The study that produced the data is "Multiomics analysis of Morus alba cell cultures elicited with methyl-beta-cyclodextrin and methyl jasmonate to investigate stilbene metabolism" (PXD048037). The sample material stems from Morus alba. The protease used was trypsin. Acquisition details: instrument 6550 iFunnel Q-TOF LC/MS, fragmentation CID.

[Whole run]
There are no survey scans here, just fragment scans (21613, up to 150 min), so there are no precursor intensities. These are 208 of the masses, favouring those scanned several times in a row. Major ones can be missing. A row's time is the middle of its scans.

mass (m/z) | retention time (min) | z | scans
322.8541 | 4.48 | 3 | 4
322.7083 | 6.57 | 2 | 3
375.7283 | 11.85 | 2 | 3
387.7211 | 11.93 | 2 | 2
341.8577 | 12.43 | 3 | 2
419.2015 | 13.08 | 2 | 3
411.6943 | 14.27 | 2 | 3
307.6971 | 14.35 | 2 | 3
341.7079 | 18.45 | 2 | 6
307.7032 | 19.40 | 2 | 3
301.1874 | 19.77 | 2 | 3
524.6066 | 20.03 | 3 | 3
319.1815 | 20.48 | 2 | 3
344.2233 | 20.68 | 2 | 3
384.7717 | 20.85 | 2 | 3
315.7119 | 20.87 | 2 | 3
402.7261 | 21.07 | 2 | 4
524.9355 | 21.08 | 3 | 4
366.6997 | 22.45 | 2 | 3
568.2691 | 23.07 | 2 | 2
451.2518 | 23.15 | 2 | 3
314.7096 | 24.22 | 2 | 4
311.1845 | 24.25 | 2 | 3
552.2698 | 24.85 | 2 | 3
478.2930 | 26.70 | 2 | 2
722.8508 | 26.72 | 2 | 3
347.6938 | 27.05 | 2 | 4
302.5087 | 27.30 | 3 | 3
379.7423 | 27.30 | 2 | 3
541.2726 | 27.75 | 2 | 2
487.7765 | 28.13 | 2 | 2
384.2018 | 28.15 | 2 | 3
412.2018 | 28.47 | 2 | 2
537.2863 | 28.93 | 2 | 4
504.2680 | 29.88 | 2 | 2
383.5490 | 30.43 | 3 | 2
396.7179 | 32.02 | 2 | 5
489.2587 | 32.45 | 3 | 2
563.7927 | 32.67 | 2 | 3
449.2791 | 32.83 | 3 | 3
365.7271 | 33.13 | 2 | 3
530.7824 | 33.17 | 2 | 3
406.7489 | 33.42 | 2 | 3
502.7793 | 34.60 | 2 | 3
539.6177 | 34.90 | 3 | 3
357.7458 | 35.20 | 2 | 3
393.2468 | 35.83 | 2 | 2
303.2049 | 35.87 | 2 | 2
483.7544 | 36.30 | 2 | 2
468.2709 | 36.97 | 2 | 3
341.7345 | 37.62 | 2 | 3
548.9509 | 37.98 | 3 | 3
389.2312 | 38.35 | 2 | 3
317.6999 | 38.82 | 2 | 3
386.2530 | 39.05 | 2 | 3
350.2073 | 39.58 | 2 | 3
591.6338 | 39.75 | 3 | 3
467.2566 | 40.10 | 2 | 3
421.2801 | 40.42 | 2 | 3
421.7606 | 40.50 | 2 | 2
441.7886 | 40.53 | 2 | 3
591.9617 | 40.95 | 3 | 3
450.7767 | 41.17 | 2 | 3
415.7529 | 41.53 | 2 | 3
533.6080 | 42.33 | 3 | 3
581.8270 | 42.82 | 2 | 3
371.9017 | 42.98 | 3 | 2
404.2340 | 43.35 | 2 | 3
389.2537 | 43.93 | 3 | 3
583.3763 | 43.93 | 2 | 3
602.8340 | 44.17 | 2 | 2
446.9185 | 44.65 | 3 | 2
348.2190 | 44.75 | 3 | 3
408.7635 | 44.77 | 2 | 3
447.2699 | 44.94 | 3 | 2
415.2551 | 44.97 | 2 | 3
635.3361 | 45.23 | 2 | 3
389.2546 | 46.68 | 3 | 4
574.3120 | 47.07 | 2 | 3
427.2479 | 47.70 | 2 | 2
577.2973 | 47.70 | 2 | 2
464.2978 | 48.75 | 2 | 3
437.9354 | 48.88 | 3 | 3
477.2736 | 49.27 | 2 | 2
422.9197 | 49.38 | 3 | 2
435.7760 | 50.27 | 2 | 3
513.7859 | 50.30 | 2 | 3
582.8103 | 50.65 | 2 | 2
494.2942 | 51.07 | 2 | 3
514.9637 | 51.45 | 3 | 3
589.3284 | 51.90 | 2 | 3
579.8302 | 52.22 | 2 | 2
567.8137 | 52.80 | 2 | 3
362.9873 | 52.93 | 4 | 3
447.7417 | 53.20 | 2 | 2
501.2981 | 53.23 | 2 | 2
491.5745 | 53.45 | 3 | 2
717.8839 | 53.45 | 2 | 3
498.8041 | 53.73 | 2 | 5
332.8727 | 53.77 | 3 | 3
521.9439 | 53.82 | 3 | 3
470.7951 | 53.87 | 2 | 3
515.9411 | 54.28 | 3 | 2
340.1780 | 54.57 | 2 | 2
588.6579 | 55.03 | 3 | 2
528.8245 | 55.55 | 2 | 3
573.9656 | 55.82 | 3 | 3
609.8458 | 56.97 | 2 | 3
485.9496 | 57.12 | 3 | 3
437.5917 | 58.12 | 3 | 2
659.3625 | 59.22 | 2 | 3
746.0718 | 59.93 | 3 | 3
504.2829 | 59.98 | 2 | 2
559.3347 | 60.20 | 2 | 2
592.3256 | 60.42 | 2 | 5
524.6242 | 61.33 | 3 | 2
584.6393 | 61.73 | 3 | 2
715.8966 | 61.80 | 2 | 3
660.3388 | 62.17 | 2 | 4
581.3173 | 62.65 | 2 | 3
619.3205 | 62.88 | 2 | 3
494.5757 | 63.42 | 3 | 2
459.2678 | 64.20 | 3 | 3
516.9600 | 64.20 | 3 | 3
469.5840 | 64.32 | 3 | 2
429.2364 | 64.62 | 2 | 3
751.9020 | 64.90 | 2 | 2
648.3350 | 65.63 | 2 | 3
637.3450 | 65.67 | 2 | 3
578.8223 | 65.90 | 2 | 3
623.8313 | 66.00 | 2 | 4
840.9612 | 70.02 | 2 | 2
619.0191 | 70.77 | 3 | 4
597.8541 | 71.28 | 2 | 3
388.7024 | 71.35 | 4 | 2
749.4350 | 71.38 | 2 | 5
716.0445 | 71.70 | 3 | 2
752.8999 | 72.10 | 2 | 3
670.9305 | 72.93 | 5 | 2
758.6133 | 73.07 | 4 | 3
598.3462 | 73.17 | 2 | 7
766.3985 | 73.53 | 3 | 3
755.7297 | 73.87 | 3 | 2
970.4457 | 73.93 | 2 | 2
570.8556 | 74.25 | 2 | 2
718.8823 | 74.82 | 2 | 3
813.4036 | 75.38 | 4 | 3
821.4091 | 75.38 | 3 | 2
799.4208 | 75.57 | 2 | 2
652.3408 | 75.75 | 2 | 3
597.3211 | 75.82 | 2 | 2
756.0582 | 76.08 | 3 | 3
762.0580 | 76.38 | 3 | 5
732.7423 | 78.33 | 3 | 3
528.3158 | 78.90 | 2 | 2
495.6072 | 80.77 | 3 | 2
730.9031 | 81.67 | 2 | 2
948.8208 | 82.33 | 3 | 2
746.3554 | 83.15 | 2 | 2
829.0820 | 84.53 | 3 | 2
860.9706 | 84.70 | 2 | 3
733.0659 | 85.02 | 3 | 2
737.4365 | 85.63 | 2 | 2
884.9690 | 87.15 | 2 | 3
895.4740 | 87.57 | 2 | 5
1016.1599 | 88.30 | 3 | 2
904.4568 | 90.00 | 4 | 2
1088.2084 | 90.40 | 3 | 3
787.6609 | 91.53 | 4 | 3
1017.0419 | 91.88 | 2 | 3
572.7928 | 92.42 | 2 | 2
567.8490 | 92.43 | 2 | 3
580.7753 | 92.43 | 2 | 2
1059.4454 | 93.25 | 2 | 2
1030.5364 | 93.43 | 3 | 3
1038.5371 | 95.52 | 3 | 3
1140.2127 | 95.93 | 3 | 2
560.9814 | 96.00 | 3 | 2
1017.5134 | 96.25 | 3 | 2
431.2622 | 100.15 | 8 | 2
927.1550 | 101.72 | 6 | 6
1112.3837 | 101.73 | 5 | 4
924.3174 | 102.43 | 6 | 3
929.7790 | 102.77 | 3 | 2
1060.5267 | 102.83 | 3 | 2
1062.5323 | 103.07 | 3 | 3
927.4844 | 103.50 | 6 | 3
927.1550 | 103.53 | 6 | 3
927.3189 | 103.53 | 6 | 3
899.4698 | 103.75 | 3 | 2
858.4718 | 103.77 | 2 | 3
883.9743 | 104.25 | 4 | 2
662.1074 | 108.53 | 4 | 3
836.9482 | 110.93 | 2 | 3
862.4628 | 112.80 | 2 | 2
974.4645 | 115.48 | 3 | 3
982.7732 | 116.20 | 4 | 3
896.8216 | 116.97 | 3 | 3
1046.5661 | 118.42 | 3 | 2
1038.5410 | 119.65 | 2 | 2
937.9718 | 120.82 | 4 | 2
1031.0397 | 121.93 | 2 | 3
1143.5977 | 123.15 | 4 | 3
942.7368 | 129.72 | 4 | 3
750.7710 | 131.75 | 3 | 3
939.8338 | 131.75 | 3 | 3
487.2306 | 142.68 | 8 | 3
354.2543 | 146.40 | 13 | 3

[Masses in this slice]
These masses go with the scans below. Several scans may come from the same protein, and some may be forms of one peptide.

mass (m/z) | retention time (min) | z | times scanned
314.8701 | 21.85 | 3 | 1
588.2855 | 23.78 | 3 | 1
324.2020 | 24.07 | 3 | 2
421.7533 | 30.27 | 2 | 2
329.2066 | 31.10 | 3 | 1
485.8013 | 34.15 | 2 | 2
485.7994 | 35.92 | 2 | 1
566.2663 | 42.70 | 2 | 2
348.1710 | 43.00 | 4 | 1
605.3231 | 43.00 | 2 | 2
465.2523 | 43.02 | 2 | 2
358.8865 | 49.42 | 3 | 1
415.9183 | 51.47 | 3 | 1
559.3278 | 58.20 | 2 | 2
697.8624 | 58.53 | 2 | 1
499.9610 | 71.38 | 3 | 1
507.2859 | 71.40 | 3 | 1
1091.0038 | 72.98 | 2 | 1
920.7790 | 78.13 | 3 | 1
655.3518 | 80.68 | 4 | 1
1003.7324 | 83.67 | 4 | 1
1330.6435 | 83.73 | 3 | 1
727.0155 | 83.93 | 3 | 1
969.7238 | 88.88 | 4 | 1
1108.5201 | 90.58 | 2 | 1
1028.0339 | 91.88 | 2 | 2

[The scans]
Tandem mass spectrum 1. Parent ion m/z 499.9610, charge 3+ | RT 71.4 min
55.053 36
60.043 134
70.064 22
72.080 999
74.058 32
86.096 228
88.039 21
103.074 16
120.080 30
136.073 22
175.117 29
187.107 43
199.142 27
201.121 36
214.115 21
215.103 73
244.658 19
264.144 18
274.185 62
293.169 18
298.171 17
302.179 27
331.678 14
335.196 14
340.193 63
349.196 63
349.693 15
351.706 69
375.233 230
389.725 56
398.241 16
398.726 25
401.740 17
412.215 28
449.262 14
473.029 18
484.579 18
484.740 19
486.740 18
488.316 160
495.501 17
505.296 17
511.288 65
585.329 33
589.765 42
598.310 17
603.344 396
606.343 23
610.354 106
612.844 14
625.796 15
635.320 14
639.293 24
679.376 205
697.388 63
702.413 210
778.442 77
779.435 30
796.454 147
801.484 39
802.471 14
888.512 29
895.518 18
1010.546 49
Rank 1: VPTVNVSVVDLTVR - 0.98
Source protein: a variant or close relative of Glyceraldehyde-3-phosphate dehydrogenase (L484_006727, W9RTC6, Morus notabilis)
Annotated peaks:
  60.043 immonium S
  70.064 immonium P
  72.080 immonium V
  86.096 immonium L/I
  88.039 immonium D
  175.117 y1
  187.107 int(VS)
  199.142 int(VV)
  201.121 int(TV)
  215.103 int(VD)
  274.185 y2
  293.169 y5-H2O++
  298.171 b3
  302.179 y5++
  351.706 y6++
  375.233 y3
  412.215 int(PTVN)
  488.316 y4
  511.288 b5
  585.329 y5-H2O
  603.344 y5
  610.354 b6
  679.376 b7-H2O
  697.388 b7
  702.413 y6
  778.442 b8-H2O
  779.435 b8-NH3
  796.454 b8
  801.484 y7
  888.512 y8
  895.518 b9
  1010.546 b10

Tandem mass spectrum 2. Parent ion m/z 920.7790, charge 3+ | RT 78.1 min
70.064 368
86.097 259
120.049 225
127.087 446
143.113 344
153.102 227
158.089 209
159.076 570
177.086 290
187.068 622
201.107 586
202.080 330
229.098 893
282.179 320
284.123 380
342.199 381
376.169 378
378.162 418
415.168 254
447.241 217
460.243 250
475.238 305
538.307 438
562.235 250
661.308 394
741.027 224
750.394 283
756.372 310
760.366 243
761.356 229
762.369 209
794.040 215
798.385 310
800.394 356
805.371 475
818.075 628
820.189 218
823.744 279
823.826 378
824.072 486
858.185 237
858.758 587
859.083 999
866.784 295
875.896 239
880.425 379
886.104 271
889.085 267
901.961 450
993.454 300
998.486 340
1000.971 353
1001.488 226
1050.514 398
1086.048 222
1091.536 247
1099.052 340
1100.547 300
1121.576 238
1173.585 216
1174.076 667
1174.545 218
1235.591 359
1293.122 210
Rank 1: DAPMFVVGVNEHEYKPELDIVSNAS - 0.90
Source protein: Glyceraldehyde-3-phosphate dehydrogenase (L484_006727, W9RTC6, Morus notabilis)
Annotated peaks:
  70.064 immonium P
  86.097 immonium L/I
  159.076 a2
  177.086 y2
  187.068 b2
  284.123 b3
  342.199 int(LDI)
  376.169 int(PMF)
  378.162 y4
  415.168 b4
  475.238 int(PMFV)
  562.235 b5
  661.308 b6
  760.366 b7
  858.758 y23+++
  1000.971 y18++
  1050.514 y19++
  1091.536 y20-NH3++
  1173.585 y21++
  1235.591 b22++

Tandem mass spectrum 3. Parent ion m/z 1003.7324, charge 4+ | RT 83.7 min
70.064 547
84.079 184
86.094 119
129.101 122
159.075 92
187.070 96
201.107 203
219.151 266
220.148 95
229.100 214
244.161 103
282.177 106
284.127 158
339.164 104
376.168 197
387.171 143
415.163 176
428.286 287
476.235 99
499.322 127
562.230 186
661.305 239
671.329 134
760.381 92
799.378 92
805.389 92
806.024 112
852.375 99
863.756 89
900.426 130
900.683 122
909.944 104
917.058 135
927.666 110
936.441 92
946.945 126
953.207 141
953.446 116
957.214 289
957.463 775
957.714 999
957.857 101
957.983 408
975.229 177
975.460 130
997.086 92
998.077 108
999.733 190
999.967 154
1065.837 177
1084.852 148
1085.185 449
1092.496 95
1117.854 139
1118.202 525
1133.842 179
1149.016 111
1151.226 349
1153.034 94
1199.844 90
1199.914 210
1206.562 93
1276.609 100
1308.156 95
Rank 1: DAPMFVVGVNEHEYKPELDIVSNASC[+57.0215]TTNC[+57.0215]LAPLAK with a sodium ion in place of a proton (+21.982 Da); the site is not settled - 0.40 / none of these - 0.60
Source protein: Glyceraldehyde-3-phosphate dehydrogenase (L484_006727, W9RTC6, Morus notabilis), if the peptide is right
Annotated peaks:
  70.064 immonium P
  84.079 immonium K-NH3
  86.094 immonium L/I
  129.101 y1-H2O
  159.075 a2
  187.070 b2
  284.127 b3
  376.168 int(PMF)
  387.171 a4
  415.163 b4
  428.286 y4
  499.322 y5
  562.230 b5
  661.305 b6
  760.381 b7
  799.378 b8-H2O
  957.214 y34++++
  957.463 y34++++ 13C
  957.714 y34++++ 13C2
  975.460 b26+++
  1065.837 y28+++
  1084.852 y29+++
  1085.185 y29+++ 13C
  1117.854 y30+++
  1199.914 y32+++

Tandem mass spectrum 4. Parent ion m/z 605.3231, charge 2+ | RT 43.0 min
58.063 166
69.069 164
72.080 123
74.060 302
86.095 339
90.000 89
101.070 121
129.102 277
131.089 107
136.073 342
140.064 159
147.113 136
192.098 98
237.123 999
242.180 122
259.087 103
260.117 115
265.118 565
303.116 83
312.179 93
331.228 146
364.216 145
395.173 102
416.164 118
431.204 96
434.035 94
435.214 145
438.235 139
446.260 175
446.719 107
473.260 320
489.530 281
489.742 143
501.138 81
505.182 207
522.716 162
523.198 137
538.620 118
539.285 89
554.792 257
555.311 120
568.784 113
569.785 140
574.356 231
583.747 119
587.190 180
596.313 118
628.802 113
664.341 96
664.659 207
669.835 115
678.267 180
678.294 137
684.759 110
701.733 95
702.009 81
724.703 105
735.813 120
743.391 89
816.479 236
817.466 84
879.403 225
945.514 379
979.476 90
Rank 1: TYEEIKDAIK - 0.99
Source protein: Glyceraldehyde-3-phosphate dehydrogenase (L484_006727, W9RTC6, Morus notabilis)
Annotated peaks:
  74.060 a1
  86.095 immonium L/I
  129.102 y1-H2O
  136.073 immonium Y
  147.113 y1
  237.123 a2
  265.118 b2
  331.228 y3
  431.204 b7-H2O++
  446.260 y4
  473.260 y8++
  505.182 b4-H2O
  523.198 b4
  554.792 y9++
  574.356 y5
  596.313 precursor-H2O++
  816.479 y7
  879.403 b7
  945.514 y8

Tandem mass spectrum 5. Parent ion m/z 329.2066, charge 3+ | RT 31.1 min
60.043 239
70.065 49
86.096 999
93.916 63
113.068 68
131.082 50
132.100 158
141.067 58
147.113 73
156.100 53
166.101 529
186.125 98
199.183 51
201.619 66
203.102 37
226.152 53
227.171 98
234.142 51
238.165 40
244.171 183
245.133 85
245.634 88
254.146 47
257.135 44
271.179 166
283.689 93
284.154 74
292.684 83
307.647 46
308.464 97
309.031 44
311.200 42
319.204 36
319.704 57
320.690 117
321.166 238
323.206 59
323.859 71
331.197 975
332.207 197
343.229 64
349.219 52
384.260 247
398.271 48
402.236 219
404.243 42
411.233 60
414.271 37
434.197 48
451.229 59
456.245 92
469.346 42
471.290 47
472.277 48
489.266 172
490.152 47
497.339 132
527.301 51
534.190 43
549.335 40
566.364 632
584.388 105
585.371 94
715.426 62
Rank 1: K[+43.0058]VIISAPSK - 0.55 / [+43.0058]-KVIISAPSK - 0.30 / none of these - 0.15
The fragments leave the site open.
Source protein: Glyceraldehyde-3-phosphate dehydrogenase (L484_006727, W9RTC6, Morus notabilis)
Annotated peaks under the best match:
  60.043 immonium S
  70.065 immonium P
  86.096 immonium L/I
  147.113 y1
  166.101 y3++
  201.619 y4++
  234.142 y2
  245.133 y5++
  254.146 b2-NH3
  271.179 b2
  283.689 b5-H2O++
  319.204 b6-H2O++
  323.206 precursor-H2O+++
  331.197 y3
  349.219 y7-H2O++
  384.260 b3
  402.236 y4
  469.346 a4
  489.266 y5
  497.339 b4
  566.364 b5-H2O
  584.388 b5
  715.426 y7

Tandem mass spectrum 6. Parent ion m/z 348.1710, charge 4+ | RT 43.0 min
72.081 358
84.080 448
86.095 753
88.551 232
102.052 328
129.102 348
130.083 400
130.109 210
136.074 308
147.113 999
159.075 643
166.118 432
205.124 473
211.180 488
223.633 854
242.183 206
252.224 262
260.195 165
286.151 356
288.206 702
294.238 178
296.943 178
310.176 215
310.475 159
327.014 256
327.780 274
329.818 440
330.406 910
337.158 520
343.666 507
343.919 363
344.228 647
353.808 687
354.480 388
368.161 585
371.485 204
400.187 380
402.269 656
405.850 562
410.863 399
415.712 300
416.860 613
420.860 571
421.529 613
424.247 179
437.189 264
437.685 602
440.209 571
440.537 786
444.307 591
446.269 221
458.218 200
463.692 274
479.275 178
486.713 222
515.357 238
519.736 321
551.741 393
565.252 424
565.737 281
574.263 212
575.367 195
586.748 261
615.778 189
Rank 1: AATYEEIKDAIK plus a calcium ion in place of two protons (+37.947 Da), site not determined - 0.90
Source protein: Glyceraldehyde-3-phosphate dehydrogenase (L484_006727, W9RTC6, Morus notabilis)
Annotated peaks:
  84.080 immonium K-NH3
  86.095 immonium L/I
  129.102 y1-H2O
  136.074 immonium Y
  147.113 y1
  166.118 y3++
  223.633 y4++
  242.183 y2-H2O
  260.195 y2
  343.666 precursor-H2O++++
  343.919 precursor-NH3++++
  344.228 y6++
  440.209 y11+++
  446.269 y4
  463.692 b8-H2O++
  565.252 y9-NH3++
  565.737 b10++
  615.778 y10-NH3++

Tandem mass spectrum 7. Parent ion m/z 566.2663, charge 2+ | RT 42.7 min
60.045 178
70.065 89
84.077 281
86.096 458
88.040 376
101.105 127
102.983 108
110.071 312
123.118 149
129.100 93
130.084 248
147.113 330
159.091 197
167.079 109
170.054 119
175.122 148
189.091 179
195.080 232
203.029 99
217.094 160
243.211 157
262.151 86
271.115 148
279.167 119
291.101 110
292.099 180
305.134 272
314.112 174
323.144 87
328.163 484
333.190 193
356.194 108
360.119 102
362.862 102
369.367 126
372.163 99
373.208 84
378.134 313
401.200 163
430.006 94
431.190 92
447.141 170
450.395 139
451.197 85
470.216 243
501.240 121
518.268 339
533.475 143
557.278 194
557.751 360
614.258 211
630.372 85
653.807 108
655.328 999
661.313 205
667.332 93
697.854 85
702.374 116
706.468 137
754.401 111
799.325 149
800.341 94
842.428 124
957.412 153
Rank 1: [+27.9949]-FDSVHGQWK - 0.85 / none of these - 0.15
Source protein: Glyceraldehyde-3-phosphate dehydrogenase (L484_006727, W9RTC6, Morus notabilis)
Annotated peaks:
  60.045 immonium S
  88.040 immonium D
  110.071 immonium H
  129.100 y1-H2O
  130.084 y1-NH3
  147.113 y1
  159.091 immonium W
  291.101 b2
  323.144 int(HGQ)
  328.163 y5++
  333.190 y2
  360.119 b3-H2O
  372.163 int(GQW)
  378.134 b3
  470.216 y8-NH3++
  501.240 y4-NH3
  518.268 y4
  557.751 precursor-NH3++
  614.258 b5
  655.328 y5
  754.401 y6
  799.325 b7

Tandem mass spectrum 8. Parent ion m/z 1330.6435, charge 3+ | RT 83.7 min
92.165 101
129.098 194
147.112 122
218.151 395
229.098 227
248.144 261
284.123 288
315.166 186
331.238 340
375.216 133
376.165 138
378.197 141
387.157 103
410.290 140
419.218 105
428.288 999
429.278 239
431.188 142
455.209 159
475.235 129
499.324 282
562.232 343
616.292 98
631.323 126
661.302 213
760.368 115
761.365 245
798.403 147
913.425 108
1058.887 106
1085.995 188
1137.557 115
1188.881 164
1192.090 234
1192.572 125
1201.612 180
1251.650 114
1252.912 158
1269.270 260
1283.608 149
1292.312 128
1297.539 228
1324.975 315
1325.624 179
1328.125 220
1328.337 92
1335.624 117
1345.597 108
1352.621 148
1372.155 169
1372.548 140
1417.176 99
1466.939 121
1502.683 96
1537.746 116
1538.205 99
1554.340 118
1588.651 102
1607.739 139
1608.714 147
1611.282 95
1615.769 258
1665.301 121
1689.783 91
Against scan 2, the neutral mass is about 1229.59 Da heavier. Recurring here: scan 2's b3, b5, b6 and b7. Shifted by that mass, divided by the ion's charge: that scan's y4 to 1607.739 (y15 here), y18++ to 1615.769 (y29++ here), y19++ to 1665.301 (y30++ here).
Rank 1: DAPMFVVGVNEHEYKPELDIVSNASC[+57.0215]TTNC[+57.0215]LAPLAK - 0.90
Source protein: Glyceraldehyde-3-phosphate dehydrogenase (L484_006727, W9RTC6, Morus notabilis)
Annotated peaks:
  147.112 y1
  218.151 y2
  229.098 int(PM)
  284.123 b3
  331.238 y3
  376.165 int(PMF)
  428.288 y4
  475.235 int(PMFV)
  499.324 y5
  562.232 b5
  616.292 y11-NH3++
  631.323 int(PMFVVG)
  661.302 b6
  760.368 b7
  1085.995 b19++
  1137.557 y21++
  1192.090 b21++
  1201.612 y22++
  1283.608 b23-H2O++
  1324.975 precursor-NH3+++
  1328.125 b24++
  1335.624 y12
  1502.683 y14-H2O
  1537.746 y27++
  1607.739 y15
  1615.769 y29++
  1665.301 y30++
  1689.783 b30++

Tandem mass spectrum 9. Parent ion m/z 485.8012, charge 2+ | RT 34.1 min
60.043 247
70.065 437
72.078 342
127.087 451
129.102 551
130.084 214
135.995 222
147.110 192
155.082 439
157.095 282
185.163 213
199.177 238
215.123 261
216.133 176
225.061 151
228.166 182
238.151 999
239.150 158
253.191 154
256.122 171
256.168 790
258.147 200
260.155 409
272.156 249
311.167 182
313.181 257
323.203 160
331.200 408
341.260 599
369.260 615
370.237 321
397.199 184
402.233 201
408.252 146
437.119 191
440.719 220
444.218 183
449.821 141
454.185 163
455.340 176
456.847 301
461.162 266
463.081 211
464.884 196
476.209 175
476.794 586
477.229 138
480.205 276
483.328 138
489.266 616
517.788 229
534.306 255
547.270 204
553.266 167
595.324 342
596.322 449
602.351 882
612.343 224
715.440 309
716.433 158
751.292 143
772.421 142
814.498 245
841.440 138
Rank 1: K[+27.9949]VIISAPSK - 0.60 / [+27.9949]-KVIISAPSK - 0.30
The fragments leave the site open.
Source protein: Glyceraldehyde-3-phosphate dehydrogenase (L484_006727, W9RTC6, Morus notabilis)
Annotated peaks under the best match:
  70.065 immonium P
  72.078 immonium V
  129.102 a1
  130.084 y1-NH3
  216.133 y2-H2O
  228.166 a2
  238.151 b2-H2O
  256.168 b2
  313.181 y3-H2O
  331.200 y3
  341.260 a3
  402.233 y4
  476.794 precursor-H2O++
  489.266 y5
  602.351 y6
  715.440 y7
  814.498 y8

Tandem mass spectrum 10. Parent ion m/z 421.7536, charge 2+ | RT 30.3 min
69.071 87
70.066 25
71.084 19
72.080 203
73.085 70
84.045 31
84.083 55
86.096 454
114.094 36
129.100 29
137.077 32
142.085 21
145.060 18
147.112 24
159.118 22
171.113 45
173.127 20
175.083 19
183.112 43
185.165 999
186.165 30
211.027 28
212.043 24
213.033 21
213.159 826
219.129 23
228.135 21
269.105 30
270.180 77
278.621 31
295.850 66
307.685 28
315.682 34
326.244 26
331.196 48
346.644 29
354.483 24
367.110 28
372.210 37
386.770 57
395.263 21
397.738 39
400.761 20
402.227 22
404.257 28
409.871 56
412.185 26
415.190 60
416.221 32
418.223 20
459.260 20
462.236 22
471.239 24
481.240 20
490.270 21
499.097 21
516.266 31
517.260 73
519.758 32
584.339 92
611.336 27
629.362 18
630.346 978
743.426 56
Rank 1: VIIS[+27.9949]APSK - 0.85 / none of these - 0.15
Source protein: Glyceraldehyde-3-phosphate dehydrogenase (L484_006727, W9RTC6, Morus notabilis)
Annotated peaks:
  70.066 immonium P
  72.080 immonium V
  86.096 immonium L/I
  129.100 y1-H2O
  147.112 y1
  185.165 a2
  213.159 b2
  326.244 b3
  331.196 y3
  517.260 y5
  630.346 y6
  743.426 y7

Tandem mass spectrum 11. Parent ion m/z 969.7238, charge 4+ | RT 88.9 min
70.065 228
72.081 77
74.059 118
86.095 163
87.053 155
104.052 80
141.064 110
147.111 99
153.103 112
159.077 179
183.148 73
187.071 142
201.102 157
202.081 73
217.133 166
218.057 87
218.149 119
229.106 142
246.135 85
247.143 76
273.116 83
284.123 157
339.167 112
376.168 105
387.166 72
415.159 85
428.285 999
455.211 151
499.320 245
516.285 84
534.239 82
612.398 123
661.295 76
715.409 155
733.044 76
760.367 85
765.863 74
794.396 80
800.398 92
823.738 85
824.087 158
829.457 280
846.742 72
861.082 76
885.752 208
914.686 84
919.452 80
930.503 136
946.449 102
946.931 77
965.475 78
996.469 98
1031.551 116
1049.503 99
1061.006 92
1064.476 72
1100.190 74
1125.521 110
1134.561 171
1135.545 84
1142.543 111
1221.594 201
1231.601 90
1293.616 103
Against scan 8, this peptide measures about 114.04 Da lighter. Shared peaks include scan 8's b3, b6, b7, y1, y2, y4 and y5. Shifted by that mass: that scan's y12 to 1221.594.
Rank 1: DAPMFVVGVNEHEYKPELDIVSNASCTTNCLAPLAK - 0.90
Source protein: Glyceraldehyde-3-phosphate dehydrogenase (L484_006727, W9RTC6, Morus notabilis)
Annotated peaks:
  70.065 immonium P
  72.081 immonium V
  74.059 y1++
  86.095 immonium L/I
  87.053 immonium N
  104.052 immonium M
  147.111 y1
  159.077 a2
  187.071 b2
  202.081 int(SN)
  218.057 int(NC)
  218.149 y2
  247.143 int(FV)
  273.116 int(SNA)
  284.123 b3
  376.168 int(PMF)
  387.166 a4
  415.159 b4
  428.285 y4
  455.211 int(PELD)
  499.320 y5
  516.285 y10++
  612.398 y6
  661.295 b6
  715.409 y7
  760.367 b7
  829.457 y8
  885.752 b24+++
  930.503 y9
  965.475 precursor-NH3++++
  1031.551 y10
  1134.561 y11
  1142.543 b20++
  1221.594 y12

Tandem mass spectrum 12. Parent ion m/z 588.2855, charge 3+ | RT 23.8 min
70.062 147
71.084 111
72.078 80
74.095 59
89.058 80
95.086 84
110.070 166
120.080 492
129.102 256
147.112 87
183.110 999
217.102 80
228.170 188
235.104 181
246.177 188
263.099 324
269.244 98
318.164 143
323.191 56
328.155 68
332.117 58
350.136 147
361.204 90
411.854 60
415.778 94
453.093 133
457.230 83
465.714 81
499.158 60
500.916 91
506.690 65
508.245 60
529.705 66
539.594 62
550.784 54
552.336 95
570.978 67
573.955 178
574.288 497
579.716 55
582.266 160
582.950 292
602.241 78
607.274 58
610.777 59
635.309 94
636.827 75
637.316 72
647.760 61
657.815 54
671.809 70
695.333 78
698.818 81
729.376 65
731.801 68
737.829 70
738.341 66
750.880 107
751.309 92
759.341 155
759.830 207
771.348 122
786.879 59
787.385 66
Rank 1: FDSVHGQWK[+43.0058]HHDVK - 0.80 / none of these - 0.20
Source protein: Glyceraldehyde-3-phosphate dehydrogenase (L484_006727, W9RTC6, Morus notabilis), if the peptide is right
Annotated peaks:
  72.078 immonium V
  110.070 immonium H
  120.080 immonium F
  129.102 y1-H2O
  147.112 y1
  228.170 y2-H2O
  235.104 a2
  246.177 y2
  263.099 b2
  318.164 y5++
  332.117 b3-H2O
  350.136 b3
  361.204 y3
  500.916 y12+++
  582.266 precursor-H2O+++
  635.309 y5
  657.815 y10++
  750.880 y12++
  759.341 b12++
  771.348 b7

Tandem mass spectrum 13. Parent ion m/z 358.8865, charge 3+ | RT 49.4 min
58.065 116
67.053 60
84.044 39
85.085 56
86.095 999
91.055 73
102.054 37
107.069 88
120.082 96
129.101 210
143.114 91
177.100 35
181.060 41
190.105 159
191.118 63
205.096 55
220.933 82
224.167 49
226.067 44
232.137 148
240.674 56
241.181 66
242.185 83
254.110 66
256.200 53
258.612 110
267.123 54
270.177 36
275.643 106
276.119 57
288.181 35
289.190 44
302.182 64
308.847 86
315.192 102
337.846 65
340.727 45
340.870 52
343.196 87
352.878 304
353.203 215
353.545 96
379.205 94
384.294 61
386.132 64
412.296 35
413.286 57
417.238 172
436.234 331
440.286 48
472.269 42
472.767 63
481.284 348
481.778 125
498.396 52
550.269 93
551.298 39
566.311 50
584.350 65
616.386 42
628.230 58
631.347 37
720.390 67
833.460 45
Rank 1: IKIGINGFGR - 0.99
Source protein: Glyceraldehyde-3-phosphate dehydrogenase (L484_006727, W9RTC6, Morus notabilis)
Annotated peaks:
  86.095 immonium L/I
  120.082 immonium F
  190.105 y3++
  205.096 int(GF)
  232.137 y2
  242.185 b2
  267.123 y5-NH3++
  275.643 y5++
  352.878 precursor-H2O+++
  353.203 precursor-NH3+++
  379.205 y3
  384.294 a4
  412.296 b4
  417.238 y8++
  436.234 y4
  472.767 y9-NH3++
  481.284 y9++
  550.269 y5
  720.390 y7
  833.460 y8

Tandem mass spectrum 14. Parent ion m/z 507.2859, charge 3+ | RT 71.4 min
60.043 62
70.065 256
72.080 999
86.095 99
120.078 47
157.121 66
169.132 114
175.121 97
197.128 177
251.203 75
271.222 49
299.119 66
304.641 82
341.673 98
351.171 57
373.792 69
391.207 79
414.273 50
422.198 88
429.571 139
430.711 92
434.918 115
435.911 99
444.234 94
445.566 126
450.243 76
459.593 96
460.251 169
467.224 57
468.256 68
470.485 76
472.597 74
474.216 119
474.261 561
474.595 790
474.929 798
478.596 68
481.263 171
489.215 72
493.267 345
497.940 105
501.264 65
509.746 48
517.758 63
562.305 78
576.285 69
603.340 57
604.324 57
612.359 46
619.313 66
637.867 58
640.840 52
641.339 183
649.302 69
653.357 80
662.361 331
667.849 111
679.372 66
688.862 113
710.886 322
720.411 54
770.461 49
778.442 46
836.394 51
Rank 1: unidentified

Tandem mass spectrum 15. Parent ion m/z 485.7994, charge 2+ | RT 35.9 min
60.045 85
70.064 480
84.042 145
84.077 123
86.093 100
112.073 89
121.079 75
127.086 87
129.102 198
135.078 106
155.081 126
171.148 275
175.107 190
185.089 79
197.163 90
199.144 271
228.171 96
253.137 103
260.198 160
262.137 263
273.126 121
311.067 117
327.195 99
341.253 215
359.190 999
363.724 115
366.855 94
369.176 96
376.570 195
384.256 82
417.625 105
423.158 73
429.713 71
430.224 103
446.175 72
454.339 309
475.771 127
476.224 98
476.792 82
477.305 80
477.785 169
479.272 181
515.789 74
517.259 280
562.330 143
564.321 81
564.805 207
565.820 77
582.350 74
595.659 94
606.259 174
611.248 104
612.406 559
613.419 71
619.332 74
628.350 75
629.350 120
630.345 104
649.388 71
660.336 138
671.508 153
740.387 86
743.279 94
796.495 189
Rank 1: unassigned

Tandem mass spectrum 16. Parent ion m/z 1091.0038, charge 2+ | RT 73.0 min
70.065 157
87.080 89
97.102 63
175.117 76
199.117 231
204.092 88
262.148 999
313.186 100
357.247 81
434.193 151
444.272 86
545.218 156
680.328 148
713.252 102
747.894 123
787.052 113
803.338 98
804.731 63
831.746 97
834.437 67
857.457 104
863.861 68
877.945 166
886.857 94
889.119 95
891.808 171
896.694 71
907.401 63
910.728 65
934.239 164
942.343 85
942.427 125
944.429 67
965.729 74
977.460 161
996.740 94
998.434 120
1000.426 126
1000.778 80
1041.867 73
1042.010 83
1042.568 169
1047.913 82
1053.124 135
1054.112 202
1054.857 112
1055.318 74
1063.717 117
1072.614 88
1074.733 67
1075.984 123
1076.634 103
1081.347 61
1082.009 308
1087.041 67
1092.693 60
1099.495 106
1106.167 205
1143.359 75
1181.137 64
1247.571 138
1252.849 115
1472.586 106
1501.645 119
Rank 1: GILGYTEEDVVSTDFVGDSR + a sodium ion in place of a proton (+21.982 Da) (site open) - 0.40 / none of these - 0.60
Source protein: Glyceraldehyde-3-phosphate dehydrogenase (L484_006727, W9RTC6, Morus notabilis), if the peptide is right
Annotated peaks:
  175.117 y1
  262.148 y2
  434.193 y4
  680.328 y6
  1000.426 b9
  1099.495 b10
  1501.645 b14

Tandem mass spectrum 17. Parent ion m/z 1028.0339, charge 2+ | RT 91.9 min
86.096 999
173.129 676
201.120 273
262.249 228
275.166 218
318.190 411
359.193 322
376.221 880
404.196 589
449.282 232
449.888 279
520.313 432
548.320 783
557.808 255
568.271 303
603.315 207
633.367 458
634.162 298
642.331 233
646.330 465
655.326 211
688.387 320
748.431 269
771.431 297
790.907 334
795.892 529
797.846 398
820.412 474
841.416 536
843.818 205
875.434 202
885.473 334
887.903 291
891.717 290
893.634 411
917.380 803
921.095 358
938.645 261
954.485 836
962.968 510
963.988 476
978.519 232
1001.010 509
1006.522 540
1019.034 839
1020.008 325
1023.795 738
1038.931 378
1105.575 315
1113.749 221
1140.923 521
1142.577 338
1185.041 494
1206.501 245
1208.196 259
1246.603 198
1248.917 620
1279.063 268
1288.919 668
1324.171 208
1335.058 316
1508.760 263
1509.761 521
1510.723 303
Rank 1: unassigned

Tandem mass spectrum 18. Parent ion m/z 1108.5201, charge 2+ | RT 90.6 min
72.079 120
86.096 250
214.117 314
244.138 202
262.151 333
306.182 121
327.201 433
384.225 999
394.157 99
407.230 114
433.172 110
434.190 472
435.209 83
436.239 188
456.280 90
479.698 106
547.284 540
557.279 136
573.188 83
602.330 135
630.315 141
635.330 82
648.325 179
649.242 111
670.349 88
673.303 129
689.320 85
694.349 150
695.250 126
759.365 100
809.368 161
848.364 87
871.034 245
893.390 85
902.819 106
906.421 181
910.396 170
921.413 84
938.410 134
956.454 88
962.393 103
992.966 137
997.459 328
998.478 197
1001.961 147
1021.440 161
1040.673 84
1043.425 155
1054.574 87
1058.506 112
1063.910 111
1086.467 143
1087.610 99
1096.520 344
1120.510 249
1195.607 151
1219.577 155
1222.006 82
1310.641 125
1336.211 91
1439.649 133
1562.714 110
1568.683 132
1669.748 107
Rank 1: [+43.0058]-GILGYTEEDVVSTDFIGDSR - 0.90
Source protein: a variant or close relative of Glyceraldehyde-3-phosphate dehydrogenase (L484_006727, W9RTC6, Morus notabilis)
Annotated peaks:
  72.079 immonium V
  86.096 immonium L/I
  214.117 b2
  244.138 y2-H2O
  262.151 y2
  327.201 b3
  384.225 b4
  394.157 int(YTE)
  434.190 y4
  547.284 b5
  630.315 b6-H2O
  648.325 b6
  694.349 y6
  759.365 b7-H2O
  809.368 y7
  893.390 y8-NH3
  906.421 b8
  992.966 y18-H2O++
  997.459 y9
  1001.961 y18++
  1021.440 b9
  1058.506 y19++
  1096.520 y10
  1120.510 b10
  1195.607 y11
  1219.577 b11
  1310.641 y12
  1439.649 y13
  1568.683 y14
  1669.748 b15

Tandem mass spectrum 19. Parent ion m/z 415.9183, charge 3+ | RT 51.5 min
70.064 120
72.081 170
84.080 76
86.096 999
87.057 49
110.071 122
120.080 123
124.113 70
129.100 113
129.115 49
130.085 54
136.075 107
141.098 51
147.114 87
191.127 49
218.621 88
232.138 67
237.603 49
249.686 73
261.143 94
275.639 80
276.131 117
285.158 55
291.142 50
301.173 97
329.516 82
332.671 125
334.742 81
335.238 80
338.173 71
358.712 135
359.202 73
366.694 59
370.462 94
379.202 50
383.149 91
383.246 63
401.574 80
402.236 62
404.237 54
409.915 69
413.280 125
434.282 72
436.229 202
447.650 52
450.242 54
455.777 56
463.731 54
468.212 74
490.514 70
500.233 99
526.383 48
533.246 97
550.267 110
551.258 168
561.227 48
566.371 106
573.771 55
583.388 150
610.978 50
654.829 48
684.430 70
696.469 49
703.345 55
Against scan 13, the neutral mass is about 171.10 Da heavier. Recurring here: scan 13's y2, y3, y4, y5 and y5++. Shifted by that mass: that scan's b2 to 413.280 (b3 here), b4 to 583.388 (b5 here).
Rank 1: KIK[+43.0058]IGINGFGR - 0.60 / K[+43.0058]IKIGINGFGR - 0.30
The fragments leave the site open.
Source protein: Glyceraldehyde-3-phosphate dehydrogenase (L484_006727, W9RTC6, Morus notabilis)
Annotated peaks under the best match:
  84.080 immonium K-NH3
  86.096 immonium L/I
  120.080 immonium F
  218.621 y4++
  232.138 y2
  275.639 y5++
  379.202 y3
  409.915 precursor-H2O+++
  413.280 b3
  434.282 b8++
  436.229 y4
  533.246 y5-NH3
  550.267 y5
  566.371 b5-NH3
  583.388 b5
  696.469 b6
  703.345 y7-NH3

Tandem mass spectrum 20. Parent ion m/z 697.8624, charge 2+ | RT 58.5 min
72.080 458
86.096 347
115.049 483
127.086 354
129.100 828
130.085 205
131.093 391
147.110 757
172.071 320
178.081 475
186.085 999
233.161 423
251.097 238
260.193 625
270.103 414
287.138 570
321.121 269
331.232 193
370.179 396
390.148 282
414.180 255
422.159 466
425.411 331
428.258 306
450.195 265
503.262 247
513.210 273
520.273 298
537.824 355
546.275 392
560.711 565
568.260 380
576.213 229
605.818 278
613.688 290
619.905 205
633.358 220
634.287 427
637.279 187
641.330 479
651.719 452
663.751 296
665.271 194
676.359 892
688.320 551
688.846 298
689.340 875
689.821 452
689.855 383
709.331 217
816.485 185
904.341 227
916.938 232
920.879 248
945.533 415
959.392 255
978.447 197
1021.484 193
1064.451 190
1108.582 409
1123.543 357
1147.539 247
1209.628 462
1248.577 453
Against scan 6, this peptide measures about 5.06 Da heavier. Recurring here: scan 6's y1 and y2. Moved by the same mass, divided by the ion's charge: scan 6's b10++ to 568.260.
Rank 1: [+43.0058]-AATYEEIKDAIK - 0.85 / none of these - 0.15
Source protein: Glyceraldehyde-3-phosphate dehydrogenase (L484_006727, W9RTC6, Morus notabilis)
Annotated peaks:
  86.096 immonium L/I
  115.049 b1
  129.100 y1-H2O
  130.085 y1-NH3
  147.110 y1
  186.085 b2
  260.193 y2
  287.138 b3
  331.232 y3
  428.258 y4-H2O
  450.195 b4
  546.275 y9-NH3++
  568.260 b10++
  688.846 precursor-H2O++
  689.340 precursor-NH3++
  816.485 y7
  945.533 y8
  1108.582 y9
  1209.628 y10

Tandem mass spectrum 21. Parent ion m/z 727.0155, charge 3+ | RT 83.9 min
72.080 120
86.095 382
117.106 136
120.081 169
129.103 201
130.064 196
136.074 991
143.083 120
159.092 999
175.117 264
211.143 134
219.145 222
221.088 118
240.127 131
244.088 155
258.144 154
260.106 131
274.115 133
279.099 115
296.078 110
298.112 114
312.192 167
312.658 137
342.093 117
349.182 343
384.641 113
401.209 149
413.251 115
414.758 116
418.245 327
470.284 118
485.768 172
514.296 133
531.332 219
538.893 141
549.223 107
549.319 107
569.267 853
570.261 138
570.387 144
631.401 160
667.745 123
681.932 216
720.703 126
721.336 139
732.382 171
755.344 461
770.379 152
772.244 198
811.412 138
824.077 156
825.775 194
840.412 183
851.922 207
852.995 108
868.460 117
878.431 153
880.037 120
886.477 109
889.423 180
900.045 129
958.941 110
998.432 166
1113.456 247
Rank 1: FVK[+43.0058]LVSWYDNEWGYSSR - 0.75 / [+43.0058]-FVKLVSWYDNEWGYSSR - 0.10
The fragments leave the site open.
Source protein: Glyceraldehyde-3-phosphate dehydrogenase (L484_006727, W9RTC6, Morus notabilis)
Annotated peaks under the best match:
  72.080 immonium V
  86.095 immonium L/I
  120.081 immonium F
  136.074 immonium Y
  159.092 immonium W
  175.117 y1
  219.145 a2
  279.099 int(YD)
  349.182 y3
  418.245 b3
  514.296 b4-NH3
  531.332 b4
  569.267 y5
  721.336 precursor-NH3+++
  755.344 y6
  886.477 b7-NH3
  998.432 y8
  1113.456 y9

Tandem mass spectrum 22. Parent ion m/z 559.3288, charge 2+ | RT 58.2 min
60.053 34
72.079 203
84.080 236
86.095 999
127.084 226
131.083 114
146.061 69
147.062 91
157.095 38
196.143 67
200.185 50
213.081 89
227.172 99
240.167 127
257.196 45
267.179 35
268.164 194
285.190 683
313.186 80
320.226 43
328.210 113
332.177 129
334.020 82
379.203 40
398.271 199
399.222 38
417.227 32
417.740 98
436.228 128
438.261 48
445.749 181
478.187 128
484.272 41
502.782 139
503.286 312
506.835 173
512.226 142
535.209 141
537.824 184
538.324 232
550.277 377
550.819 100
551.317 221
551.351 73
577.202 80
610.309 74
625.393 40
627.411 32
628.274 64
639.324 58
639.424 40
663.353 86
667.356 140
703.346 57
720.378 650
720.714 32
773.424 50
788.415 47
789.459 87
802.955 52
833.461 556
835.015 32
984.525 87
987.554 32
Compared with scan 13, this peptide measures about 43.01 Da heavier. Shared peaks include that scan's y3, y4, y5, y7, y8 and y8++. Moved by the same mass, divided by the ion's charge: scan 13's b2 to 285.190, y9++ to 502.782.
Rank 1: IK[+43.0058]IGINGFGR - 0.85 / none of these - 0.15
Source protein: Glyceraldehyde-3-phosphate dehydrogenase (L484_006727, W9RTC6, Morus notabilis)
Annotated peaks:
  86.095 immonium L/I
  257.196 a2
  267.179 b2-H2O
  268.164 b2-NH3
  285.190 b2
  332.177 y6++
  379.203 y3
  398.271 b3
  417.227 y8++
  436.228 y4
  438.261 b4-NH3
  502.782 y9++
  550.277 y5
  550.819 precursor-NH3++
  551.351 b5-NH3
  663.353 y6
  703.346 y7-NH3
  720.378 y7
  833.461 y8
  987.554 y9-NH3

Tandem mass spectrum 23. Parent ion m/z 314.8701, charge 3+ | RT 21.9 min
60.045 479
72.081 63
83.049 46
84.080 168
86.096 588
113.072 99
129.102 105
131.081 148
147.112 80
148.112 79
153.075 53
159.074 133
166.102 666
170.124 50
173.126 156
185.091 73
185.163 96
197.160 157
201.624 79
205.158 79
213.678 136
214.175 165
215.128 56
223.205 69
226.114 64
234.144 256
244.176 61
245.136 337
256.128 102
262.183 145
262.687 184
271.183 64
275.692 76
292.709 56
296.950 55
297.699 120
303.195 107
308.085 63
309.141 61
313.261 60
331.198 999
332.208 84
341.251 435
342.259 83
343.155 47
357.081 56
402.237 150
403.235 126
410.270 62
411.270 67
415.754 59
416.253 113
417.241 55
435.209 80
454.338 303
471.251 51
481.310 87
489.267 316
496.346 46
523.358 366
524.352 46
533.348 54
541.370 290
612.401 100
Rank 1: KVIISAPSK - 0.99
Source protein: Glyceraldehyde-3-phosphate dehydrogenase (L484_006727, W9RTC6, Morus notabilis)
Annotated peaks:
  60.045 immonium S
  72.081 immonium V
  84.080 immonium K-NH3
  86.096 immonium L/I
  129.102 y1-H2O
  131.081 int(SA-CO)
  147.112 y1
  159.074 int(SA)
  166.102 y3++
  185.091 int(PS)
  201.624 y4++
  234.144 y2
  245.136 y5++
  256.128 int(SAP)
  262.183 b5-H2O++
  297.699 b6-H2O++
  313.261 a3
  331.198 y3
  341.251 b3
  402.237 y4
  454.338 b4
  471.251 y5-H2O
  489.267 y5
  523.358 b5-H2O
  524.352 b5-NH3
  541.370 b5
  612.401 b6

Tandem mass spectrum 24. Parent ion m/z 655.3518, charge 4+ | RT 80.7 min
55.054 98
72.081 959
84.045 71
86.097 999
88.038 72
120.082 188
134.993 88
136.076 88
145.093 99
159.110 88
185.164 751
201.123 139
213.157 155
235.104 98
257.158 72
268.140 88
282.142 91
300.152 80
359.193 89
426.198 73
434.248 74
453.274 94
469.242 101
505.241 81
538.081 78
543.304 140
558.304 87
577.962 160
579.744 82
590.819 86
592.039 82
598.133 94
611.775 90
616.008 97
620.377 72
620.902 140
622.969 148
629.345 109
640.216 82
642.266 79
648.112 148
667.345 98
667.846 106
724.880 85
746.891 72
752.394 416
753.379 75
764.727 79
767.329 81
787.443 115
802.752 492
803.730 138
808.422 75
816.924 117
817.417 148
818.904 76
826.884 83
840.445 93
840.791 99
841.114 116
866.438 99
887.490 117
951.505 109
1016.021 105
Rank 1: VINDKFGIVEGLM[+15.9949]TTVHSITATQK - 0.90
Source protein: Glyceraldehyde-3-phosphate dehydrogenase (L484_006727, W9RTC6, Morus notabilis)
Annotated peaks:
  72.081 immonium V
  84.045 immonium E-H2O
  86.097 immonium L/I
  88.038 immonium D
  120.082 immonium F
  185.164 a2
  201.123 int(TV)
  213.157 b2
  257.158 y2-H2O
  359.193 y3-NH3
  505.241 int(NDKF)
  543.304 y10++
  558.304 b10++
  577.962 y16+++
  667.345 y12++
  667.846 y12++ 13C
  752.394 y14++
  764.727 y21+++
  802.752 y22+++
  816.924 y15++
  840.445 y23+++
  866.438 y16++
  887.490 b8
  951.505 y18++
  1016.021 y19-H2O++

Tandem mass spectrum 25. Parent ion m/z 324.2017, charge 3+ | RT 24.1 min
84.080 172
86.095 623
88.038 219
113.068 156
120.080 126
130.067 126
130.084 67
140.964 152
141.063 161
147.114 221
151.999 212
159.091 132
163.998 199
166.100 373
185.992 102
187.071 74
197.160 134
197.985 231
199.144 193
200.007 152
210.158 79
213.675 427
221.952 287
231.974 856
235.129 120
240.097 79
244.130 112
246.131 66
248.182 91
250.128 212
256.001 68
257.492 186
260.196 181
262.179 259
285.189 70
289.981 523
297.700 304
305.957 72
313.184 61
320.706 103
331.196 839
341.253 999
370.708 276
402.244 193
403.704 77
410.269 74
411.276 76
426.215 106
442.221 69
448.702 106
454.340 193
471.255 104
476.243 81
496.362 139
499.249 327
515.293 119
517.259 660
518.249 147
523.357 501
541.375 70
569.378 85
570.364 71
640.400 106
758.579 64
Relative to scan 23, this peptide measures about 27.99 Da heavier. Recurring here: scan 23's b3, b4, y1, y3 and y3++. Moved by the same mass: scan 23's b6 to 640.400, y5 to 517.259.
Rank 1: KVIIS[+27.9949]APSK - 0.65 / none of these - 0.35
Source protein: Glyceraldehyde-3-phosphate dehydrogenase (L484_006727, W9RTC6, Morus notabilis), if the peptide is right
Annotated peaks:
  84.080 immonium K-NH3
  86.095 immonium L/I
  130.084 y1-NH3
  147.114 y1
  166.100 y3++
  210.158 b2-H2O
  250.128 y5-H2O++
  285.189 b5++
  313.184 y3-H2O
  320.706 b6++
  331.196 y3
  341.253 b3
  454.340 b4
  499.249 y5-H2O
  517.259 y5
  640.400 b6

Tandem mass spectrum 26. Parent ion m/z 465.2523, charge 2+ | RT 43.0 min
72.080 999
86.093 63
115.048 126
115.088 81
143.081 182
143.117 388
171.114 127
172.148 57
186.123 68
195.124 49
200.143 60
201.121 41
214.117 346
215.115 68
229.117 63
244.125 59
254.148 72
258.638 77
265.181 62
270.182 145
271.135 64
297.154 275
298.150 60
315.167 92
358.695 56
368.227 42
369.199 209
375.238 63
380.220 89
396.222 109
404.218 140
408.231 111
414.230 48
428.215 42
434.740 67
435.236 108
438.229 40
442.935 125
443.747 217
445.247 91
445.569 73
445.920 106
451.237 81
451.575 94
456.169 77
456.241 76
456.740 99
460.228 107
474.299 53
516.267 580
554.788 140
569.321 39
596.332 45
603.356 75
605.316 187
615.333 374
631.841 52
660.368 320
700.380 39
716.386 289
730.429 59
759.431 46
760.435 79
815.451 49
Rank 1: [+43.0058]-AVTVFGHR - 0.85 / none of these - 0.15
Source protein: Glyceraldehyde-3-phosphate dehydrogenase (L484_006727, W9RTC6, Morus notabilis)
Annotated peaks:
  72.080 immonium V
  115.048 b1
  186.123 a2
  214.117 b2
  258.638 y4++
  297.154 b3-H2O
  315.167 b3
  358.695 y6++
  369.199 y3
  396.222 b4-H2O
  408.231 y7++
  414.230 b4
  456.241 precursor-H2O++
  456.740 precursor-NH3++
  516.267 y4
  615.333 y5
  716.386 y6
  815.451 y7

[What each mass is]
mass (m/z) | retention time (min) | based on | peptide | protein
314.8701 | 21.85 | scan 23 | KVIISAPSK | Glyceraldehyde-3-phosphate dehydrogenase (W9RTC6)
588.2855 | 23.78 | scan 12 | FDSVHGQWK[+43.0058]HHDVK (uncertain) | Glyceraldehyde-3-phosphate dehydrogenase (W9RTC6), if the peptide is right
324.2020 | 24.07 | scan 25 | KVIIS[+27.9949]APSK (uncertain) | Glyceraldehyde-3-phosphate dehydrogenase (W9RTC6), if the peptide is right
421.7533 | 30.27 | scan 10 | VIIS[+27.9949]APSK | Glyceraldehyde-3-phosphate dehydrogenase (W9RTC6)
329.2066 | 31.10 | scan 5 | K[+43.0058]VIISAPSK (site uncertain) | Glyceraldehyde-3-phosphate dehydrogenase (W9RTC6)
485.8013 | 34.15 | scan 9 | K[+27.9949]VIISAPSK (site uncertain) | Glyceraldehyde-3-phosphate dehydrogenase (W9RTC6)
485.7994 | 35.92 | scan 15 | unknown | -
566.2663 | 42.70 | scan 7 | [+27.9949]-FDSVHGQWK | Glyceraldehyde-3-phosphate dehydrogenase (W9RTC6)
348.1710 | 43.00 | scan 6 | AATYEEIKDAIK and a calcium ion in place of two protons (+37.947 Da), position not fixed by the fragments | Glyceraldehyde-3-phosphate dehydrogenase (W9RTC6)
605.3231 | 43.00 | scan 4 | TYEEIKDAIK | Glyceraldehyde-3-phosphate dehydrogenase (W9RTC6)
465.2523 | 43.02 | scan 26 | [+43.0058]-AVTVFGHR | Glyceraldehyde-3-phosphate dehydrogenase (W9RTC6)
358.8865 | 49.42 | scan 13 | IKIGINGFGR | Glyceraldehyde-3-phosphate dehydrogenase (W9RTC6)
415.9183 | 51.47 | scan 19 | KIK[+43.0058]IGINGFGR (site uncertain) | Glyceraldehyde-3-phosphate dehydrogenase (W9RTC6)
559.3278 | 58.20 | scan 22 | IK[+43.0058]IGINGFGR | Glyceraldehyde-3-phosphate dehydrogenase (W9RTC6)
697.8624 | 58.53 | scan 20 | [+43.0058]-AATYEEIKDAIK | Glyceraldehyde-3-phosphate dehydrogenase (W9RTC6)
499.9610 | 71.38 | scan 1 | VPTVNVSVVDLTVR | a variant or close relative of Glyceraldehyde-3-phosphate dehydrogenase (W9RTC6)
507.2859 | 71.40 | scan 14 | unknown | -
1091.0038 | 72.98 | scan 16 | GILGYTEEDVVSTDFVGDSR with a sodium ion in place of a proton (+21.982 Da) (unlocalised) (only a guess) | Glyceraldehyde-3-phosphate dehydrogenase (W9RTC6), if the peptide is right
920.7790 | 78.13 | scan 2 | DAPMFVVGVNEHEYKPELDIVSNAS | Glyceraldehyde-3-phosphate dehydrogenase (W9RTC6)
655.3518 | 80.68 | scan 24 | VINDKFGIVEGLM[+15.9949]TTVHSITATQK | Glyceraldehyde-3-phosphate dehydrogenase (W9RTC6)
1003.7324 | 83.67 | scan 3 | DAPMFVVGVNEHEYKPELDIVSNASC[+57.0215]TTNC[+57.0215]LAPLAK with a sodium ion in place of a proton (+21.982 Da) (unlocalised) (only a guess) | Glyceraldehyde-3-phosphate dehydrogenase (W9RTC6), if the peptide is right
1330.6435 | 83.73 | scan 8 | DAPMFVVGVNEHEYKPELDIVSNASC[+57.0215]TTNC[+57.0215]LAPLAK | Glyceraldehyde-3-phosphate dehydrogenase (W9RTC6)
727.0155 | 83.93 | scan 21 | FVK[+43.0058]LVSWYDNEWGYSSR (site uncertain) | Glyceraldehyde-3-phosphate dehydrogenase (W9RTC6)
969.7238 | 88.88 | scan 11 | DAPMFVVGVNEHEYKPELDIVSNASCTTNCLAPLAK | Glyceraldehyde-3-phosphate dehydrogenase (W9RTC6)
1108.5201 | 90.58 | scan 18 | [+43.0058]-GILGYTEEDVVSTDFIGDSR | a variant or close relative of Glyceraldehyde-3-phosphate dehydrogenase (W9RTC6)
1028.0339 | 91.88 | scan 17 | unknown | -

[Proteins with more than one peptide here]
- Scans 1, 2, 4, 5, 6, 7, 8, 9, 10, 11, 13, 18, 19, 20, 21, 22, 23, 24 and 26: 14 peptides of Glyceraldehyde-3-phosphate dehydrogenase (L484_006727, W9RTC6, Morus notabilis) or of its close relatives. Scans 3, 12, 16 and 25 may belong here too.